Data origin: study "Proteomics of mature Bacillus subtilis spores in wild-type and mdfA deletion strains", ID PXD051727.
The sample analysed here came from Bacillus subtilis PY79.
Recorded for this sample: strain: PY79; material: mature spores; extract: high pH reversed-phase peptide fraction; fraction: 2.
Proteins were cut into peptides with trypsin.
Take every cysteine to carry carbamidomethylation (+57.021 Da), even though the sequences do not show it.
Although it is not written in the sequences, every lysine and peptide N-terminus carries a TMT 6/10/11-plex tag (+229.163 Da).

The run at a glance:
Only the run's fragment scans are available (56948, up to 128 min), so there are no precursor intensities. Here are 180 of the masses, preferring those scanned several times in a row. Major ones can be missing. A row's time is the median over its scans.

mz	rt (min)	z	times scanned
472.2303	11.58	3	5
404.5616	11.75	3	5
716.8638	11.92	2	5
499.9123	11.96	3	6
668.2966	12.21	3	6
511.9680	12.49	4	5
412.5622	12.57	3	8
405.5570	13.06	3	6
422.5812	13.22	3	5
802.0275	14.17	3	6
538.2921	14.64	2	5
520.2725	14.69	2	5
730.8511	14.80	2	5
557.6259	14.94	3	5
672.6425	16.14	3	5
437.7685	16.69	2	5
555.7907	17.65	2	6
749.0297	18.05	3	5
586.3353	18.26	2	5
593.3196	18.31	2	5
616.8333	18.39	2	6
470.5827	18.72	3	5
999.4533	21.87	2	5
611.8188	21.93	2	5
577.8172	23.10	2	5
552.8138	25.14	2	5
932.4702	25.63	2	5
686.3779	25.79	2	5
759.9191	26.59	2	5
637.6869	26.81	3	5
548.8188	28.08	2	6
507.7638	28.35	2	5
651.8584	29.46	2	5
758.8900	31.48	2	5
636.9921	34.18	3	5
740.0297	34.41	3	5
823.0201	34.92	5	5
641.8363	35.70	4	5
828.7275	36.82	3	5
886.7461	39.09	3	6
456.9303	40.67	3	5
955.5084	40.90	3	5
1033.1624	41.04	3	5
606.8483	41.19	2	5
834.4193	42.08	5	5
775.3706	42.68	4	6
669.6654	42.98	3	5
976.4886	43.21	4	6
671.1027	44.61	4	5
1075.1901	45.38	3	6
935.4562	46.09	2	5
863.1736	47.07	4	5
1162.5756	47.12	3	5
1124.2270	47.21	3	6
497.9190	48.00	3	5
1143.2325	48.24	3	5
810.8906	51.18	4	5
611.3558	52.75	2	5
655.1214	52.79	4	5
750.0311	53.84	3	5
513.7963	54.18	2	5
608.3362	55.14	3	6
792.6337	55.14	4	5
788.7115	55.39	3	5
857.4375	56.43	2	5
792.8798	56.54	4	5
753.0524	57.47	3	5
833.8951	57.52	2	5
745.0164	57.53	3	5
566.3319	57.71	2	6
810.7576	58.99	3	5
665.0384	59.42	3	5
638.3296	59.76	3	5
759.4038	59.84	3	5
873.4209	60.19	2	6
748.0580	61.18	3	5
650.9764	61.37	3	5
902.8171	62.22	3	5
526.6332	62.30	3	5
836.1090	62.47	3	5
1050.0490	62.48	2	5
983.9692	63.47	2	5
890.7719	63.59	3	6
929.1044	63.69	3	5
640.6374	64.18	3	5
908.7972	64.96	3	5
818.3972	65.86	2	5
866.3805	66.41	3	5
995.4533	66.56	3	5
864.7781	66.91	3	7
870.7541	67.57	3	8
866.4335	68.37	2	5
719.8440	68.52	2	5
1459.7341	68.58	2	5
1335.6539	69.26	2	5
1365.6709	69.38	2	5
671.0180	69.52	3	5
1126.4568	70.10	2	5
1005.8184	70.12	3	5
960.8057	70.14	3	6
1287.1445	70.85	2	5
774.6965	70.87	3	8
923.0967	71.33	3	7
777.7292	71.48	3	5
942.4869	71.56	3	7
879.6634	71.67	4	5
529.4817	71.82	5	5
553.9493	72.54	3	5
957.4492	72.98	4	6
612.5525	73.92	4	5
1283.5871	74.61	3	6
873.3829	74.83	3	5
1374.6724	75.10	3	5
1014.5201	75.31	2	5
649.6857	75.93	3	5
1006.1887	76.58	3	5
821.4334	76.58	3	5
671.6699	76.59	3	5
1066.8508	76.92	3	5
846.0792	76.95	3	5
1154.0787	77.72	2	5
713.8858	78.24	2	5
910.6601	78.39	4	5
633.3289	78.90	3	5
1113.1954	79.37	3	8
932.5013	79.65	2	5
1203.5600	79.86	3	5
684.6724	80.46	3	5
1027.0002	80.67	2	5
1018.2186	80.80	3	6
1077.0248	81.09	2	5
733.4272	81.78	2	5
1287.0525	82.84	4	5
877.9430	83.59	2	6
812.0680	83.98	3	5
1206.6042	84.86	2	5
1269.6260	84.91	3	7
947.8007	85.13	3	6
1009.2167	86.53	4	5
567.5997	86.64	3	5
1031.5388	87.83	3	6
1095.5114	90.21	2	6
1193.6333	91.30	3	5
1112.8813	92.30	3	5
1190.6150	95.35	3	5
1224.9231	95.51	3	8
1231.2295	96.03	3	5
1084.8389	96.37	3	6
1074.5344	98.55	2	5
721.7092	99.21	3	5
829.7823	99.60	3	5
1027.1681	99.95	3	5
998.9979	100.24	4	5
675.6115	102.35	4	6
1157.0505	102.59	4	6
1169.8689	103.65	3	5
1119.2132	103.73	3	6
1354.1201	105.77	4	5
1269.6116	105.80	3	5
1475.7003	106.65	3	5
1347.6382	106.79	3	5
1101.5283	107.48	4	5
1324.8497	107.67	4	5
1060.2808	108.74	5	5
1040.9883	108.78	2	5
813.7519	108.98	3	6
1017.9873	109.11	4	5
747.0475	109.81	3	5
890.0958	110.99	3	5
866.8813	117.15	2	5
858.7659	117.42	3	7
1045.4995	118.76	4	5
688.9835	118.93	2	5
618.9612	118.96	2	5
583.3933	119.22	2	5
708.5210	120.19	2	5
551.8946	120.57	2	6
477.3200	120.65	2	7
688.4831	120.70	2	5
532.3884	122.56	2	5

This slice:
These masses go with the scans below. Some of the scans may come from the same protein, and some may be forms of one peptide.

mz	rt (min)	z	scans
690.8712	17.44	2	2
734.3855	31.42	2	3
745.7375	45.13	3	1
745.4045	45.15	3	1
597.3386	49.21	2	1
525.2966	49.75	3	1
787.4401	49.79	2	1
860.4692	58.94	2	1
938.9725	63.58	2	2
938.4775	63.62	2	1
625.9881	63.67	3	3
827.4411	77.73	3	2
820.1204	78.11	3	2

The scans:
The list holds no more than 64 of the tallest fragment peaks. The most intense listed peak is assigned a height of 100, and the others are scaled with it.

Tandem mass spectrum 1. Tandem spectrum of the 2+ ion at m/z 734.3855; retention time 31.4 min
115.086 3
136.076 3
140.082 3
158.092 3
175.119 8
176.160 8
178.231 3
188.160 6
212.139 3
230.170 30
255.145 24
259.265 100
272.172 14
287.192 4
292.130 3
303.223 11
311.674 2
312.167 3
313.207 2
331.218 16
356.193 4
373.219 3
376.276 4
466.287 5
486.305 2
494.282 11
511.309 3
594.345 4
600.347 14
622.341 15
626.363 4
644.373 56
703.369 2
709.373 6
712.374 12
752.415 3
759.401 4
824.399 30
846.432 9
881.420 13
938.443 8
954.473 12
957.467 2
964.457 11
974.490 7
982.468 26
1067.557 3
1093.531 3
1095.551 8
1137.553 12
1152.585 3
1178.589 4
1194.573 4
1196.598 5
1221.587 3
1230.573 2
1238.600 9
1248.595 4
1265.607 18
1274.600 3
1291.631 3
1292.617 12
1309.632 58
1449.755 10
Likeliest peptide: TYQSDGTLTPR
Confidence: firm, 99%
From: 5-oxoprolinase subunit A (pxpA, P42963)
Assigned peaks: 136.076 [Imm-Y]; 158.092 [y1-NH3]; 175.119 [y1]; 230.170 [cleaved tag]; 255.145 [y2-NH3]; 272.172 [y2]; 292.130 [int(YQ)]; 303.223 [a1]; 331.218 [b1]; 356.193 [y3-NH3]; 373.219 [y3]; 466.287 [a2]; 486.305 [y4]; 494.282 [b2]; 594.345 [a3]; 622.341 [b3]; 626.363 [y6-H2O]; 644.373 [y6]; 709.373 [b4]; 759.401 [y7]; 824.399 [b5]; 846.432 [y8]; 881.420 [b6]; 954.473 [a7]; 957.467 [y9-NH3]; 964.457 [b7-H2O]; 974.490 [y9]; 982.468 [b7]; 1067.557 [a8]; 1095.551 [b8]; 1137.553 [y10]; 1178.589 [b9-H2O]; 1196.598 [b9]

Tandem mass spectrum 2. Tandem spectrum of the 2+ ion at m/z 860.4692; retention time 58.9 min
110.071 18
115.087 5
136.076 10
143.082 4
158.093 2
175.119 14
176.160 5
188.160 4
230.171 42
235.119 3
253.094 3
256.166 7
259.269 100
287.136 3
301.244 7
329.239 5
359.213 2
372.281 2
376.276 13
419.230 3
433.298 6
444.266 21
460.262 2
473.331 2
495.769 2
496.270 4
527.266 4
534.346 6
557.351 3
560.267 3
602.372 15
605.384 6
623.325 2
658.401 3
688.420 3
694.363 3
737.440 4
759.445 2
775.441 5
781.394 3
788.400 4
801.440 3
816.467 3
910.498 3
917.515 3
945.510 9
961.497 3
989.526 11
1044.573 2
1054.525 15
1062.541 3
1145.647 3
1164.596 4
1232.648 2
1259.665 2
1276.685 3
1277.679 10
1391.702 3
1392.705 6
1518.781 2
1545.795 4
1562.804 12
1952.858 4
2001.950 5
Likeliest peptide: VDLTTGEVTGTIER
Confidence: firm, 99%
From: Protein YwhK (ywhK, P71003)
Assigned peaks: 158.093 [y1-NH3]; 175.119 [y1]; 230.171 [cleaved tag]; 287.136 [y2-NH3]; 301.244 [a1]; 329.239 [b1]; 444.266 [b2]; 557.351 [b3]; 658.401 [b4]; 759.445 [b5]; 816.467 [b6]; 917.515 [a7]; 945.510 [b7]; 961.497 [y9]; 1044.573 [b8]; 1062.541 [y10]; 1276.685 [y12]; 1391.702 [y13]

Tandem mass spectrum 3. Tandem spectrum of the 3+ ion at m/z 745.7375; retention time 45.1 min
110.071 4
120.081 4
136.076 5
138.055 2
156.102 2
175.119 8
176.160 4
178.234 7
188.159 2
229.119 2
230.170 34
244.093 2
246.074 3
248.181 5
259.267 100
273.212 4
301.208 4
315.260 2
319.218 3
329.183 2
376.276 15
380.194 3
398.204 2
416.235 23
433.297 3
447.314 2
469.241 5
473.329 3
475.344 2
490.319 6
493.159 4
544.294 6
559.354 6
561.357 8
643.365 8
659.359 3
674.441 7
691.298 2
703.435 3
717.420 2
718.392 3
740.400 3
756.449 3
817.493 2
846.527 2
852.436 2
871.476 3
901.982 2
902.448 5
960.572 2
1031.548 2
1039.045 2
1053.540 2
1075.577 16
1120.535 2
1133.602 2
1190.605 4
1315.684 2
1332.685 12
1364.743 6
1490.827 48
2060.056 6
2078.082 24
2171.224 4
Likeliest peptide: ADQVIDN[+0.9840]SGTLEETKR
Confidence: tentative, 45%
Could also be: ADQVIDNSGTLEETKR as its M+1 isotope - speculative, 35%
From: Dephospho-CoA kinase (coaE, O34932), if the peptide is right
Assigned peaks, assuming the first: 175.119 [y1]; 230.170 [cleaved tag]; 273.212 [a1]; 301.208 [b1]; 416.235 [b2]; 544.294 [b3]; 643.365 [b4]; 756.449 [b5]; 871.476 [b6]; 901.982 [y14-NH3 2+]; 1364.743 [y10]

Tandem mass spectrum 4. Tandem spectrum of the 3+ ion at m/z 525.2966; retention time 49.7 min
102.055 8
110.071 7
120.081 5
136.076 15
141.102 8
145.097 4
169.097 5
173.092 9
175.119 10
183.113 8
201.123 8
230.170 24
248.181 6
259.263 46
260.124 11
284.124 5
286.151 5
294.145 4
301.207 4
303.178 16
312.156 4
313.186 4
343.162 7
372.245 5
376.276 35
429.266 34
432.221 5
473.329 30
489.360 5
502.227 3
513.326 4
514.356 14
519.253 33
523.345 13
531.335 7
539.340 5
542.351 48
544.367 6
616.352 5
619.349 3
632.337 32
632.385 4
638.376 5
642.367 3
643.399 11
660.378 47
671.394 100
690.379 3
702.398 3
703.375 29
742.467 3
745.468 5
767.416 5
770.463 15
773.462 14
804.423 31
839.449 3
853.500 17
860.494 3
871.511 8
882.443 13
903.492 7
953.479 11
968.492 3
Likeliest peptide: AAGIEVTAISEQR
Confidence: firm, 99%
From: 5-oxoprolinase subunit A (pxpA, P42963)
Assigned peaks: 102.055 [Imm-E]; 145.097 [int(TA-CO)]; 173.092 [int(TA)]; 175.119 [y1]; 183.113 [int(VT-H2O)]; 201.123 [int(VT)]; 230.170 [cleaved tag]; 286.151 [y2-NH3]; 301.207 [b1]; 303.178 [y2]; 372.245 [b2]; 429.266 [b3]; 432.221 [y3]; 502.227 [y4-NH3]; 514.356 [a4]; 519.253 [y4]; 542.351 [b4]; 632.337 [y5]; 643.399 [a5]; 671.394 [b5]; 703.375 [y6]; 742.467 [a6]; 770.463 [b6]; 804.423 [y7]; 853.500 [b7-H2O]; 871.511 [b7]; 903.492 [y8]

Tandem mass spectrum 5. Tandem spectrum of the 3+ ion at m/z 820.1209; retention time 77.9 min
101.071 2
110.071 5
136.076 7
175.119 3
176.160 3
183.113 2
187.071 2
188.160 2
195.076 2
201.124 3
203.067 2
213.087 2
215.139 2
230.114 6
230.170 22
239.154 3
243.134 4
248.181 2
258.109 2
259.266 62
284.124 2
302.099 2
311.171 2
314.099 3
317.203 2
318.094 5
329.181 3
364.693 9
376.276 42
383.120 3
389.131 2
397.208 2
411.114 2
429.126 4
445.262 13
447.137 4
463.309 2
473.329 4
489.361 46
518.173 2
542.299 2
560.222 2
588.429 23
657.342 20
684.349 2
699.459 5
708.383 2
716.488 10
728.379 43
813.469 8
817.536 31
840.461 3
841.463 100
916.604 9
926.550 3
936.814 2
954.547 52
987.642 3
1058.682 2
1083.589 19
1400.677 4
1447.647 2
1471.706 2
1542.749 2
Likeliest peptide: SQPDALIESDDAAVTQVIK
Confidence: firm, 99%
From: 5-oxoprolinase subunit A (pxpA, P42963)
Assigned peaks: 101.071 [Imm-Q]; 183.113 [int(VT-H2O)]; 187.071 [int(DA)]; 201.124 [int(VT)]; 203.067 [int(SD)]; 213.087 [int(PD)]; 215.139 [int(IE-CO)]; 230.114 [int(TQ)]; 230.170 [cleaved tag]; 243.134 [int(IE)]; 258.109 [int(DAA)]; 284.124 [int(PDA)]; 302.099 [int(DDA)]; 311.171 [int(VTQ-H2O)]; 317.203 [b1]; 318.094 [int(SDD)]; 329.181 [int(VTQ)]; 376.276 [y1]; 389.131 [int(SDDA)]; 397.208 [int(PDAL)]; 445.262 [b2]; 447.137 [int(ESDD)]; 489.361 [y2]; 588.429 [y3]; 657.342 [b4]; 699.459 [y4-NH3]; 716.488 [y4]; 728.379 [b5]; 813.469 [a6]; 817.536 [y5]; 841.463 [b6]; 916.604 [y6]; 926.550 [a7]; 954.547 [b7]; 987.642 [y7]; 1058.682 [y8]; 1083.589 [b8]; 1400.677 [b11]; 1471.706 [b12]; 1542.749 [b13]

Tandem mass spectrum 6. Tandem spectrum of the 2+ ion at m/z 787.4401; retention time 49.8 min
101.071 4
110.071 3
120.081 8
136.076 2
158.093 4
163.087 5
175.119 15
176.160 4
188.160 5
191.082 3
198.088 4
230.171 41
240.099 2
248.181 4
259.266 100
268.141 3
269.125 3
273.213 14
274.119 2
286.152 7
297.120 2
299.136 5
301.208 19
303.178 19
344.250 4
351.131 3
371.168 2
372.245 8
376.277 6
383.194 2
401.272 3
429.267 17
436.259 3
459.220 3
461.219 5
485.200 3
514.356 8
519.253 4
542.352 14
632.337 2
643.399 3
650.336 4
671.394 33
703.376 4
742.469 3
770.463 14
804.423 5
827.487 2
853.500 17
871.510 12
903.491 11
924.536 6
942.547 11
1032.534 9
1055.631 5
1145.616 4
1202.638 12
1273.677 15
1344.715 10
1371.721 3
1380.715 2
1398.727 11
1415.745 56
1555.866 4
The same neutral mass as scan 4, in a different charge state and at about the same time. Recurring here: that scan's b7, y1, y2, y4, y5, y6, y7 and y8.
Likeliest peptide: AAGIEVTAISEQR
Confidence: firm, 99%
From: 5-oxoprolinase subunit A (pxpA, P42963)
Assigned peaks: 101.071 [Imm-Q]; 158.093 [y1-NH3]; 175.119 [y1]; 230.171 [cleaved tag]; 273.213 [a1]; 286.152 [y2-NH3]; 301.208 [b1]; 303.178 [y2]; 344.250 [a2]; 372.245 [b2]; 401.272 [a3]; 429.267 [b3]; 514.356 [a4]; 519.253 [y4]; 542.352 [b4]; 632.337 [y5]; 643.399 [a5]; 671.394 [b5]; 703.376 [y6]; 742.469 [a6]; 770.463 [b6]; 804.423 [y7]; 853.500 [b7-H2O]; 871.510 [b7]; 903.491 [y8]; 924.536 [b8-H2O]; 942.547 [b8]; 1032.534 [y9]; 1055.631 [b9]; 1145.616 [y10]; 1202.638 [y11]; 1273.677 [y12]

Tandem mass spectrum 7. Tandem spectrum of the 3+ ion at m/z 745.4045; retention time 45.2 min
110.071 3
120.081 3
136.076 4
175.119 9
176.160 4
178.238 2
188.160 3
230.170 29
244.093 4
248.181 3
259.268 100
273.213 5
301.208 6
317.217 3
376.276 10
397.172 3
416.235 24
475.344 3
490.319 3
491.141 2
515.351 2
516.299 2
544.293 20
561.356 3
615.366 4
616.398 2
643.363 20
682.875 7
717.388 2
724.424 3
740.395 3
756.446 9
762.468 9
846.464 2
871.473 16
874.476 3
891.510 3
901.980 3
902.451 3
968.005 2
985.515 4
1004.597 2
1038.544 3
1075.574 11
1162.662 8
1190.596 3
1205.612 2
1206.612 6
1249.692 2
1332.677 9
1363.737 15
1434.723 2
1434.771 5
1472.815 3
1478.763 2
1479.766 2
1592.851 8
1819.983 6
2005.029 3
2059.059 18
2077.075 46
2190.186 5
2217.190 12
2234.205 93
Likeliest peptide: ADQVIDNSGTLEETKR
Confidence: firm, 99%
From: Dephospho-CoA kinase (coaE, O34932)
Assigned peaks: 175.119 [y1]; 230.170 [cleaved tag]; 273.213 [a1]; 301.208 [b1]; 317.217 [y3 2+]; 416.235 [b2]; 515.351 [y2-NH3]; 516.299 [a3]; 544.293 [b3]; 615.366 [a4]; 616.398 [y3-NH3]; 643.363 [b4]; 756.446 [b5]; 762.468 [y4]; 871.473 [b6]; 874.476 [y5-NH3]; 891.510 [y5]; 985.515 [b7]; 1004.597 [y6]; 1162.662 [y8]; 1249.692 [y9]; 1363.737 [y10]; 1478.763 [y11]; 1479.766 [y11 isotope]; 2234.205 [precursor]

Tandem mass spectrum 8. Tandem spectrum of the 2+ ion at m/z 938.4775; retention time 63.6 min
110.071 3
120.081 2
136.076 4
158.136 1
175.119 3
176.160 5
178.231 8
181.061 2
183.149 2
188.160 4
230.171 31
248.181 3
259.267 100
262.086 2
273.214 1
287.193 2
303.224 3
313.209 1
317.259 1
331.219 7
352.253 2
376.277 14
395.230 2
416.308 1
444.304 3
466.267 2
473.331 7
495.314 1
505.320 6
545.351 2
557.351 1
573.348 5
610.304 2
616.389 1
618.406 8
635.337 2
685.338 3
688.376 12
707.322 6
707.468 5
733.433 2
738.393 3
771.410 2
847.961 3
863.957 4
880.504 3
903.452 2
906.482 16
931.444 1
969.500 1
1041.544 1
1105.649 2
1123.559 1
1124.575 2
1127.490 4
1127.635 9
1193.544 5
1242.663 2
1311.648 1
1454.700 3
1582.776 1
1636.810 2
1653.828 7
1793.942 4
Likeliest peptide: TLEDM[+15.9949]CFDIEK as its M+1 isotope
Confidence: good, 90%
From: Transcriptional repressor NrdR (nrdR, Q45549)
Assigned peaks: 120.081 [Imm-F]; 230.171 [cleaved tag]; 303.224 [a1]; 331.219 [b1]; 376.277 [y1]; 416.308 [a2]; 444.304 [b2]; 505.320 [y2]; 545.351 [a3]; 573.348 [b3]; 618.406 [y3]; 688.376 [b4]; 707.322 [y9-H2O 2+]; 733.433 [y4]; 771.410 [b5-CH4SO]; 880.504 [y5]; 931.444 [b6-CH4SO]; 1193.544 [b8-CH4SO]

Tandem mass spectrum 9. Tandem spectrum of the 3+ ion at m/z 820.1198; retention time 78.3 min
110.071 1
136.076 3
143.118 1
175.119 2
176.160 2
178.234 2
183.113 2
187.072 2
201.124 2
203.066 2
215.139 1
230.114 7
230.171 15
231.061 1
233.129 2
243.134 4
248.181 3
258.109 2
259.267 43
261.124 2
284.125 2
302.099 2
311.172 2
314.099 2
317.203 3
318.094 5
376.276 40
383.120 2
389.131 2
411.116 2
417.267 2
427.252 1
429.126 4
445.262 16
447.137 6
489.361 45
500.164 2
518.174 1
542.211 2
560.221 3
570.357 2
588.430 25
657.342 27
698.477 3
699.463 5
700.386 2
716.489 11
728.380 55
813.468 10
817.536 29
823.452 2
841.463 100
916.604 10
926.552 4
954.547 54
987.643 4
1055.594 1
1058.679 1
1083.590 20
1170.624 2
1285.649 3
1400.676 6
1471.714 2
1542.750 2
Same precursor as scan 5 and at about the same time. Shared peaks include scan 5's y1, y2, y3, y4, y5, y6, y7 and y8.
Likeliest peptide: SQPDALIESDDAAVTQVIK
Confidence: firm, 99%
From: 5-oxoprolinase subunit A (pxpA, P42963)
Assigned peaks: 183.113 [int(VT-H2O)]; 187.072 [int(DA)]; 201.124 [int(VT)]; 203.066 [int(SD)]; 215.139 [int(IE-CO)]; 230.114 [int(TQ)]; 230.171 [cleaved tag]; 231.061 [int(DD)]; 243.134 [int(IE)]; 258.109 [int(DAA)]; 284.125 [int(PDA)]; 302.099 [int(DDA)]; 317.203 [b1]; 318.094 [int(SDD)]; 376.276 [y1]; 389.131 [int(SDDA)]; 417.267 [a2]; 427.252 [b2-H2O]; 445.262 [b2]; 447.137 [int(ESDD)]; 489.361 [y2]; 588.430 [y3]; 657.342 [b4]; 698.477 [y4-H2O]; 699.463 [y4-NH3]; 700.386 [a5]; 716.489 [y4]; 728.380 [b5]; 813.468 [a6]; 817.536 [y5]; 823.452 [b6-H2O]; 841.463 [b6]; 916.604 [y6]; 926.552 [a7]; 954.547 [b7]; 987.643 [y7]; 1055.594 [a8]; 1058.679 [y8]; 1083.590 [b8]; 1170.624 [b9]; 1285.649 [b10]; 1400.676 [b11]; 1471.714 [b12]; 1542.750 [b13]

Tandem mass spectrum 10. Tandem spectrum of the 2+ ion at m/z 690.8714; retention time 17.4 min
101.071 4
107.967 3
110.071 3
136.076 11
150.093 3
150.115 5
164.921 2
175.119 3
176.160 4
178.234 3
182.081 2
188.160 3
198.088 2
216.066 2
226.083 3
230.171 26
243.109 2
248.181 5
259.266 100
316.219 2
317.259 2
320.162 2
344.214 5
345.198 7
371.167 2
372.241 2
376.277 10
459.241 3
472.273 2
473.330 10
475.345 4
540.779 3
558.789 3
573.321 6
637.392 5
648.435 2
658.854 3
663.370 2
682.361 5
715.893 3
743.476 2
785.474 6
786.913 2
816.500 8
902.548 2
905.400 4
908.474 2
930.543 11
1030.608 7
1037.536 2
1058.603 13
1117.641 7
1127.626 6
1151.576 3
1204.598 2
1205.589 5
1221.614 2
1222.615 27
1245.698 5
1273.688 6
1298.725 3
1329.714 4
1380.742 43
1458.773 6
Likeliest peptide: NQGCSEVK as its M+1 isotope
Confidence: tentative, 45%
From: Transcriptional repressor NrdR (nrdR, Q45549), if the peptide is right
Assigned peaks: 101.071 [Imm-Q]; 230.171 [cleaved tag]; 316.219 [a1]; 344.214 [b1]; 376.277 [y1]; 472.273 [b2]; 475.345 [y2]; 905.400 [b6]; 908.474 [y6]

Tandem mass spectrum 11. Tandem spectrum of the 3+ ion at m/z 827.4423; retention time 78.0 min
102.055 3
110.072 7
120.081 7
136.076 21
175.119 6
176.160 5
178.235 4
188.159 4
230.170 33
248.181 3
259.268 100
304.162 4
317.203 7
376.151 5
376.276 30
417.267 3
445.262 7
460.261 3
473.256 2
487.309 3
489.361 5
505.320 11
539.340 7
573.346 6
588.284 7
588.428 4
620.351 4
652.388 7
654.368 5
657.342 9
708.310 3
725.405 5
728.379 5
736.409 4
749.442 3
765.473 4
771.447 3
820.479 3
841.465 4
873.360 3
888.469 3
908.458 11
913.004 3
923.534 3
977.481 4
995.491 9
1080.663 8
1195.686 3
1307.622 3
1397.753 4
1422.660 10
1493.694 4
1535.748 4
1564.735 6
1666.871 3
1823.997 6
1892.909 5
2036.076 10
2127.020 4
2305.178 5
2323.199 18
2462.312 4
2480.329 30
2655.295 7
Against scan 5, this peptide measures about 21.96 Da heavier. Recurring here: that scan's b1, b2, b4, b5, b6, y1, y2 and y3. Moved by the same mass: that scan's b11 to 1422.660, b12 to 1493.694, b13 to 1564.735.
Likeliest peptide: SQPDALIESDDAAVTQVIK, carrying a sodium ion in place of a proton (+21.982 Da) at an undetermined site
Confidence: good, 90%
From: 5-oxoprolinase subunit A (pxpA, P42963)
Assigned peaks: 102.055 [Imm-E]; 230.170 [cleaved tag]; 317.203 [b1]; 376.276 [y1]; 417.267 [a2]; 445.262 [b2]; 489.361 [y2]; 588.428 [y3]; 657.342 [b4]; 728.379 [b5]; 841.465 [b6]; 1307.622 [b10]; 1397.753 [y11]; 1422.660 [b11]; 1493.694 [b12]; 1564.735 [b13]; 1823.997 [y15]; 1892.909 [b16]; 2036.076 [y17]; 2480.329 [precursor]

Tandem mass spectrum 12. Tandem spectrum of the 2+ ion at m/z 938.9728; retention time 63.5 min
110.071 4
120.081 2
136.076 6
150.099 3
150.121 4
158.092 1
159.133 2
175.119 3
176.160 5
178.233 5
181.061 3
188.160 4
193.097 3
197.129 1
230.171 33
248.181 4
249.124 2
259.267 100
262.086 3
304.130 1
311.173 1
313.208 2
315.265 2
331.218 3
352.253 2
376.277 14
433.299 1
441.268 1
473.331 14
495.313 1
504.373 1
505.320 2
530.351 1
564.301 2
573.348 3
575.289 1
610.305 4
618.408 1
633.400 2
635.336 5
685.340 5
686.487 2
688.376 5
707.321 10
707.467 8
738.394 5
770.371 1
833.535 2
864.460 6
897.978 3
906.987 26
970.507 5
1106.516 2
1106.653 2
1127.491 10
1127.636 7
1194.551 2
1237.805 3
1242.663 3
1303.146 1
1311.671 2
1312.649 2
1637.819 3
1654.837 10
Likeliest peptide: TLEDM[+15.9949]CFDIEK as its M+2 isotope
Confidence: fair, 80%
From: Transcriptional repressor NrdR (nrdR, Q45549), if the peptide is right
Assigned peaks: 120.081 [Imm-F]; 230.171 [cleaved tag]; 331.218 [b1]; 376.277 [y1]; 505.320 [y2]; 573.348 [b3]; 618.408 [y3]; 688.376 [b4]; 707.321 [y9-H2O 2+]

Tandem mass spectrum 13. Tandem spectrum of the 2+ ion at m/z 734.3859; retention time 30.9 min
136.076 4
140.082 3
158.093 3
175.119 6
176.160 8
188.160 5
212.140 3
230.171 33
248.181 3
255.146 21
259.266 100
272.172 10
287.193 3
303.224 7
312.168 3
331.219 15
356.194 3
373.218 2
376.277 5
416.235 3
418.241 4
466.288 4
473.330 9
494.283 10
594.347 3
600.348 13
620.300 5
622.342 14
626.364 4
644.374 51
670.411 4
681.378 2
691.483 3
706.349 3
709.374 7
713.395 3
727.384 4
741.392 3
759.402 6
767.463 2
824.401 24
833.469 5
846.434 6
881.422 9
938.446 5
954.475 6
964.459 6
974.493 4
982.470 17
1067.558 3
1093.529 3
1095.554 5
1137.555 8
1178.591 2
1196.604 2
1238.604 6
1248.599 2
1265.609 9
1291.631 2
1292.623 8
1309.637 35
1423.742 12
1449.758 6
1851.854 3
The same precursor as scan 1. Shared peaks include that scan's y1, y2, y3, y6, y7, y8, y9 and y10.
Likeliest peptide: TYQSDGTLTPR
Confidence: firm, 99%
From: 5-oxoprolinase subunit A (pxpA, P42963)
Assigned peaks: 136.076 [Imm-Y]; 158.093 [y1-NH3]; 175.119 [y1]; 230.171 [cleaved tag]; 255.146 [y2-NH3]; 272.172 [y2]; 303.224 [a1]; 331.219 [b1]; 356.194 [y3-NH3]; 373.218 [y3]; 466.288 [a2]; 494.283 [b2]; 594.347 [a3]; 622.342 [b3]; 626.364 [y6-H2O]; 644.374 [y6]; 681.378 [a4]; 709.374 [b4]; 741.392 [y7-H2O]; 759.402 [y7]; 824.401 [b5]; 846.434 [y8]; 881.422 [b6]; 954.475 [a7]; 964.459 [b7-H2O]; 974.493 [y9]; 982.470 [b7]; 1067.558 [a8]; 1095.554 [b8]; 1137.555 [y10]; 1178.591 [b9-H2O]; 1196.604 [b9]

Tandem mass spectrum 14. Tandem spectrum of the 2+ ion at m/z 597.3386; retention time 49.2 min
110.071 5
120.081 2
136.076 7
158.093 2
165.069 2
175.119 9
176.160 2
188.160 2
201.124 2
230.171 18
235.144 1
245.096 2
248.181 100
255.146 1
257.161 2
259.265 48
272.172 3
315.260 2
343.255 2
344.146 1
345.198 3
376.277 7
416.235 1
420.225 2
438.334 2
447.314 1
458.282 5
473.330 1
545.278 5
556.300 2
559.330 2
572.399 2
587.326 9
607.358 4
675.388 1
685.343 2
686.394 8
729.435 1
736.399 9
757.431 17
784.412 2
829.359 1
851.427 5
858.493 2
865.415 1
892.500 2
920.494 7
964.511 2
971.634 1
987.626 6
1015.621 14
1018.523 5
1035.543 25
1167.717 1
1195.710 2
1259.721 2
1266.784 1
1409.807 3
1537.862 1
Likeliest peptide: IDEVAYVR
Confidence: firm, 99%
From: Transcriptional repressor NrdR (nrdR, Q45549)
Assigned peaks: 136.076 [Imm-Y]; 158.093 [y1-NH3]; 175.119 [y1]; 230.171 [cleaved tag]; 257.161 [y2-NH3]; 315.260 [a1]; 343.255 [b1]; 344.146 [int(DEV)]; 420.225 [y3-NH3]; 458.282 [b2]; 559.330 [a3]; 587.326 [b3]; 607.358 [y5]; 686.394 [b4]; 729.435 [a5]; 736.399 [y6]; 757.431 [b5]; 851.427 [y7]; 892.500 [a6]; 920.494 [b6]

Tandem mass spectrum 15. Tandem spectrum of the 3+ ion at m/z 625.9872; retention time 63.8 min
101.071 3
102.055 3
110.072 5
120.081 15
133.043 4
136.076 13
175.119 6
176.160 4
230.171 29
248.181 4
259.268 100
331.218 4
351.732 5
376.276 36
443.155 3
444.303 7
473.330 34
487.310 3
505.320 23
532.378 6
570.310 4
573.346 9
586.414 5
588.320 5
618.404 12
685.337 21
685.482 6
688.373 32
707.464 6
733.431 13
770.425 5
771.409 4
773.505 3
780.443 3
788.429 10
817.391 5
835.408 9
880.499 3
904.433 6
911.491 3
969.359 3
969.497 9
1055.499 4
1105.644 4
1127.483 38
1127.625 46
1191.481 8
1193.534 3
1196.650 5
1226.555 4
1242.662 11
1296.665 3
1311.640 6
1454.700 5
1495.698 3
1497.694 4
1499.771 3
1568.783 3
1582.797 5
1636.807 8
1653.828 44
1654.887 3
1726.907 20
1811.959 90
Likeliest peptide: TLEDM[+15.9949]CFDIEK as its M+1 isotope
Confidence: good, 90%
From: Transcriptional repressor NrdR (nrdR, Q45549)
Assigned peaks: 102.055 [Imm-E]; 120.081 [Imm-F]; 133.043 [Imm-C(cam)]; 230.171 [cleaved tag]; 331.218 [b1]; 376.276 [y1]; 444.303 [b2]; 487.310 [y2-H2O]; 505.320 [y2]; 573.346 [b3]; 618.404 [y3]; 688.373 [b4]; 733.431 [y4]; 771.409 [b5-CH4SO]; 817.391 [b5-H2O]; 835.408 [b5]; 880.499 [y5]; 1193.534 [b8-CH4SO]

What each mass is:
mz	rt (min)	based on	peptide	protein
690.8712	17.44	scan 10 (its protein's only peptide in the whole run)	NQGCSEVK as its M+1 isotope (only a guess)	nrdR, if the peptide is right (rests on one peptide)
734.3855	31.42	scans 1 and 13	TYQSDGTLTPR	pxpA
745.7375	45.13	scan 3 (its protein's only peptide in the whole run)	ADQVIDN[+0.9840]SGTLEETKR (only a guess)	coaE, if the peptide is right (rests on one peptide)
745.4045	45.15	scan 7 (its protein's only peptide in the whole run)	ADQVIDNSGTLEETKR	coaE (rests on one peptide)
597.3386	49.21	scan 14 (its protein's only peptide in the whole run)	IDEVAYVR	nrdR (rests on one peptide)
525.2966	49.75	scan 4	AAGIEVTAISEQR	pxpA
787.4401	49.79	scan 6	AAGIEVTAISEQR	pxpA
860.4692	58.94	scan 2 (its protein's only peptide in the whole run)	VDLTTGEVTGTIER	ywhK (rests on one peptide)
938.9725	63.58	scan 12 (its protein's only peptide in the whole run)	TLEDM[+15.9949]CFDIEK as its M+2 isotope (uncertain)	nrdR, if the peptide is right (rests on one peptide)
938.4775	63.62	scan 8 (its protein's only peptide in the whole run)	TLEDM[+15.9949]CFDIEK as its M+1 isotope	nrdR (rests on one peptide)
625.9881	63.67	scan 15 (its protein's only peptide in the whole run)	TLEDM[+15.9949]CFDIEK as its M+1 isotope	nrdR (rests on one peptide)
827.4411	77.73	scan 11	SQPDALIESDDAAVTQVIK with a sodium ion in place of a proton (+21.982 Da); the site is not settled	pxpA
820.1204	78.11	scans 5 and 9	SQPDALIESDDAAVTQVIK	pxpA

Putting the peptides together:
- Scans 1, 4, 5, 6, 9, 11 and 13: 3 peptides of 5-oxoprolinase subunit A (pxpA, P42963). These scans cover residues 170-199 and 243-255 of its 257 residues.
- Scans 8, 14 and 15: 2 peptides of Transcriptional repressor NrdR (nrdR, Q45549). These scans cover residues 83-93 and 119-126 of its 152 residues. Scans 10 and 12 may belong here too.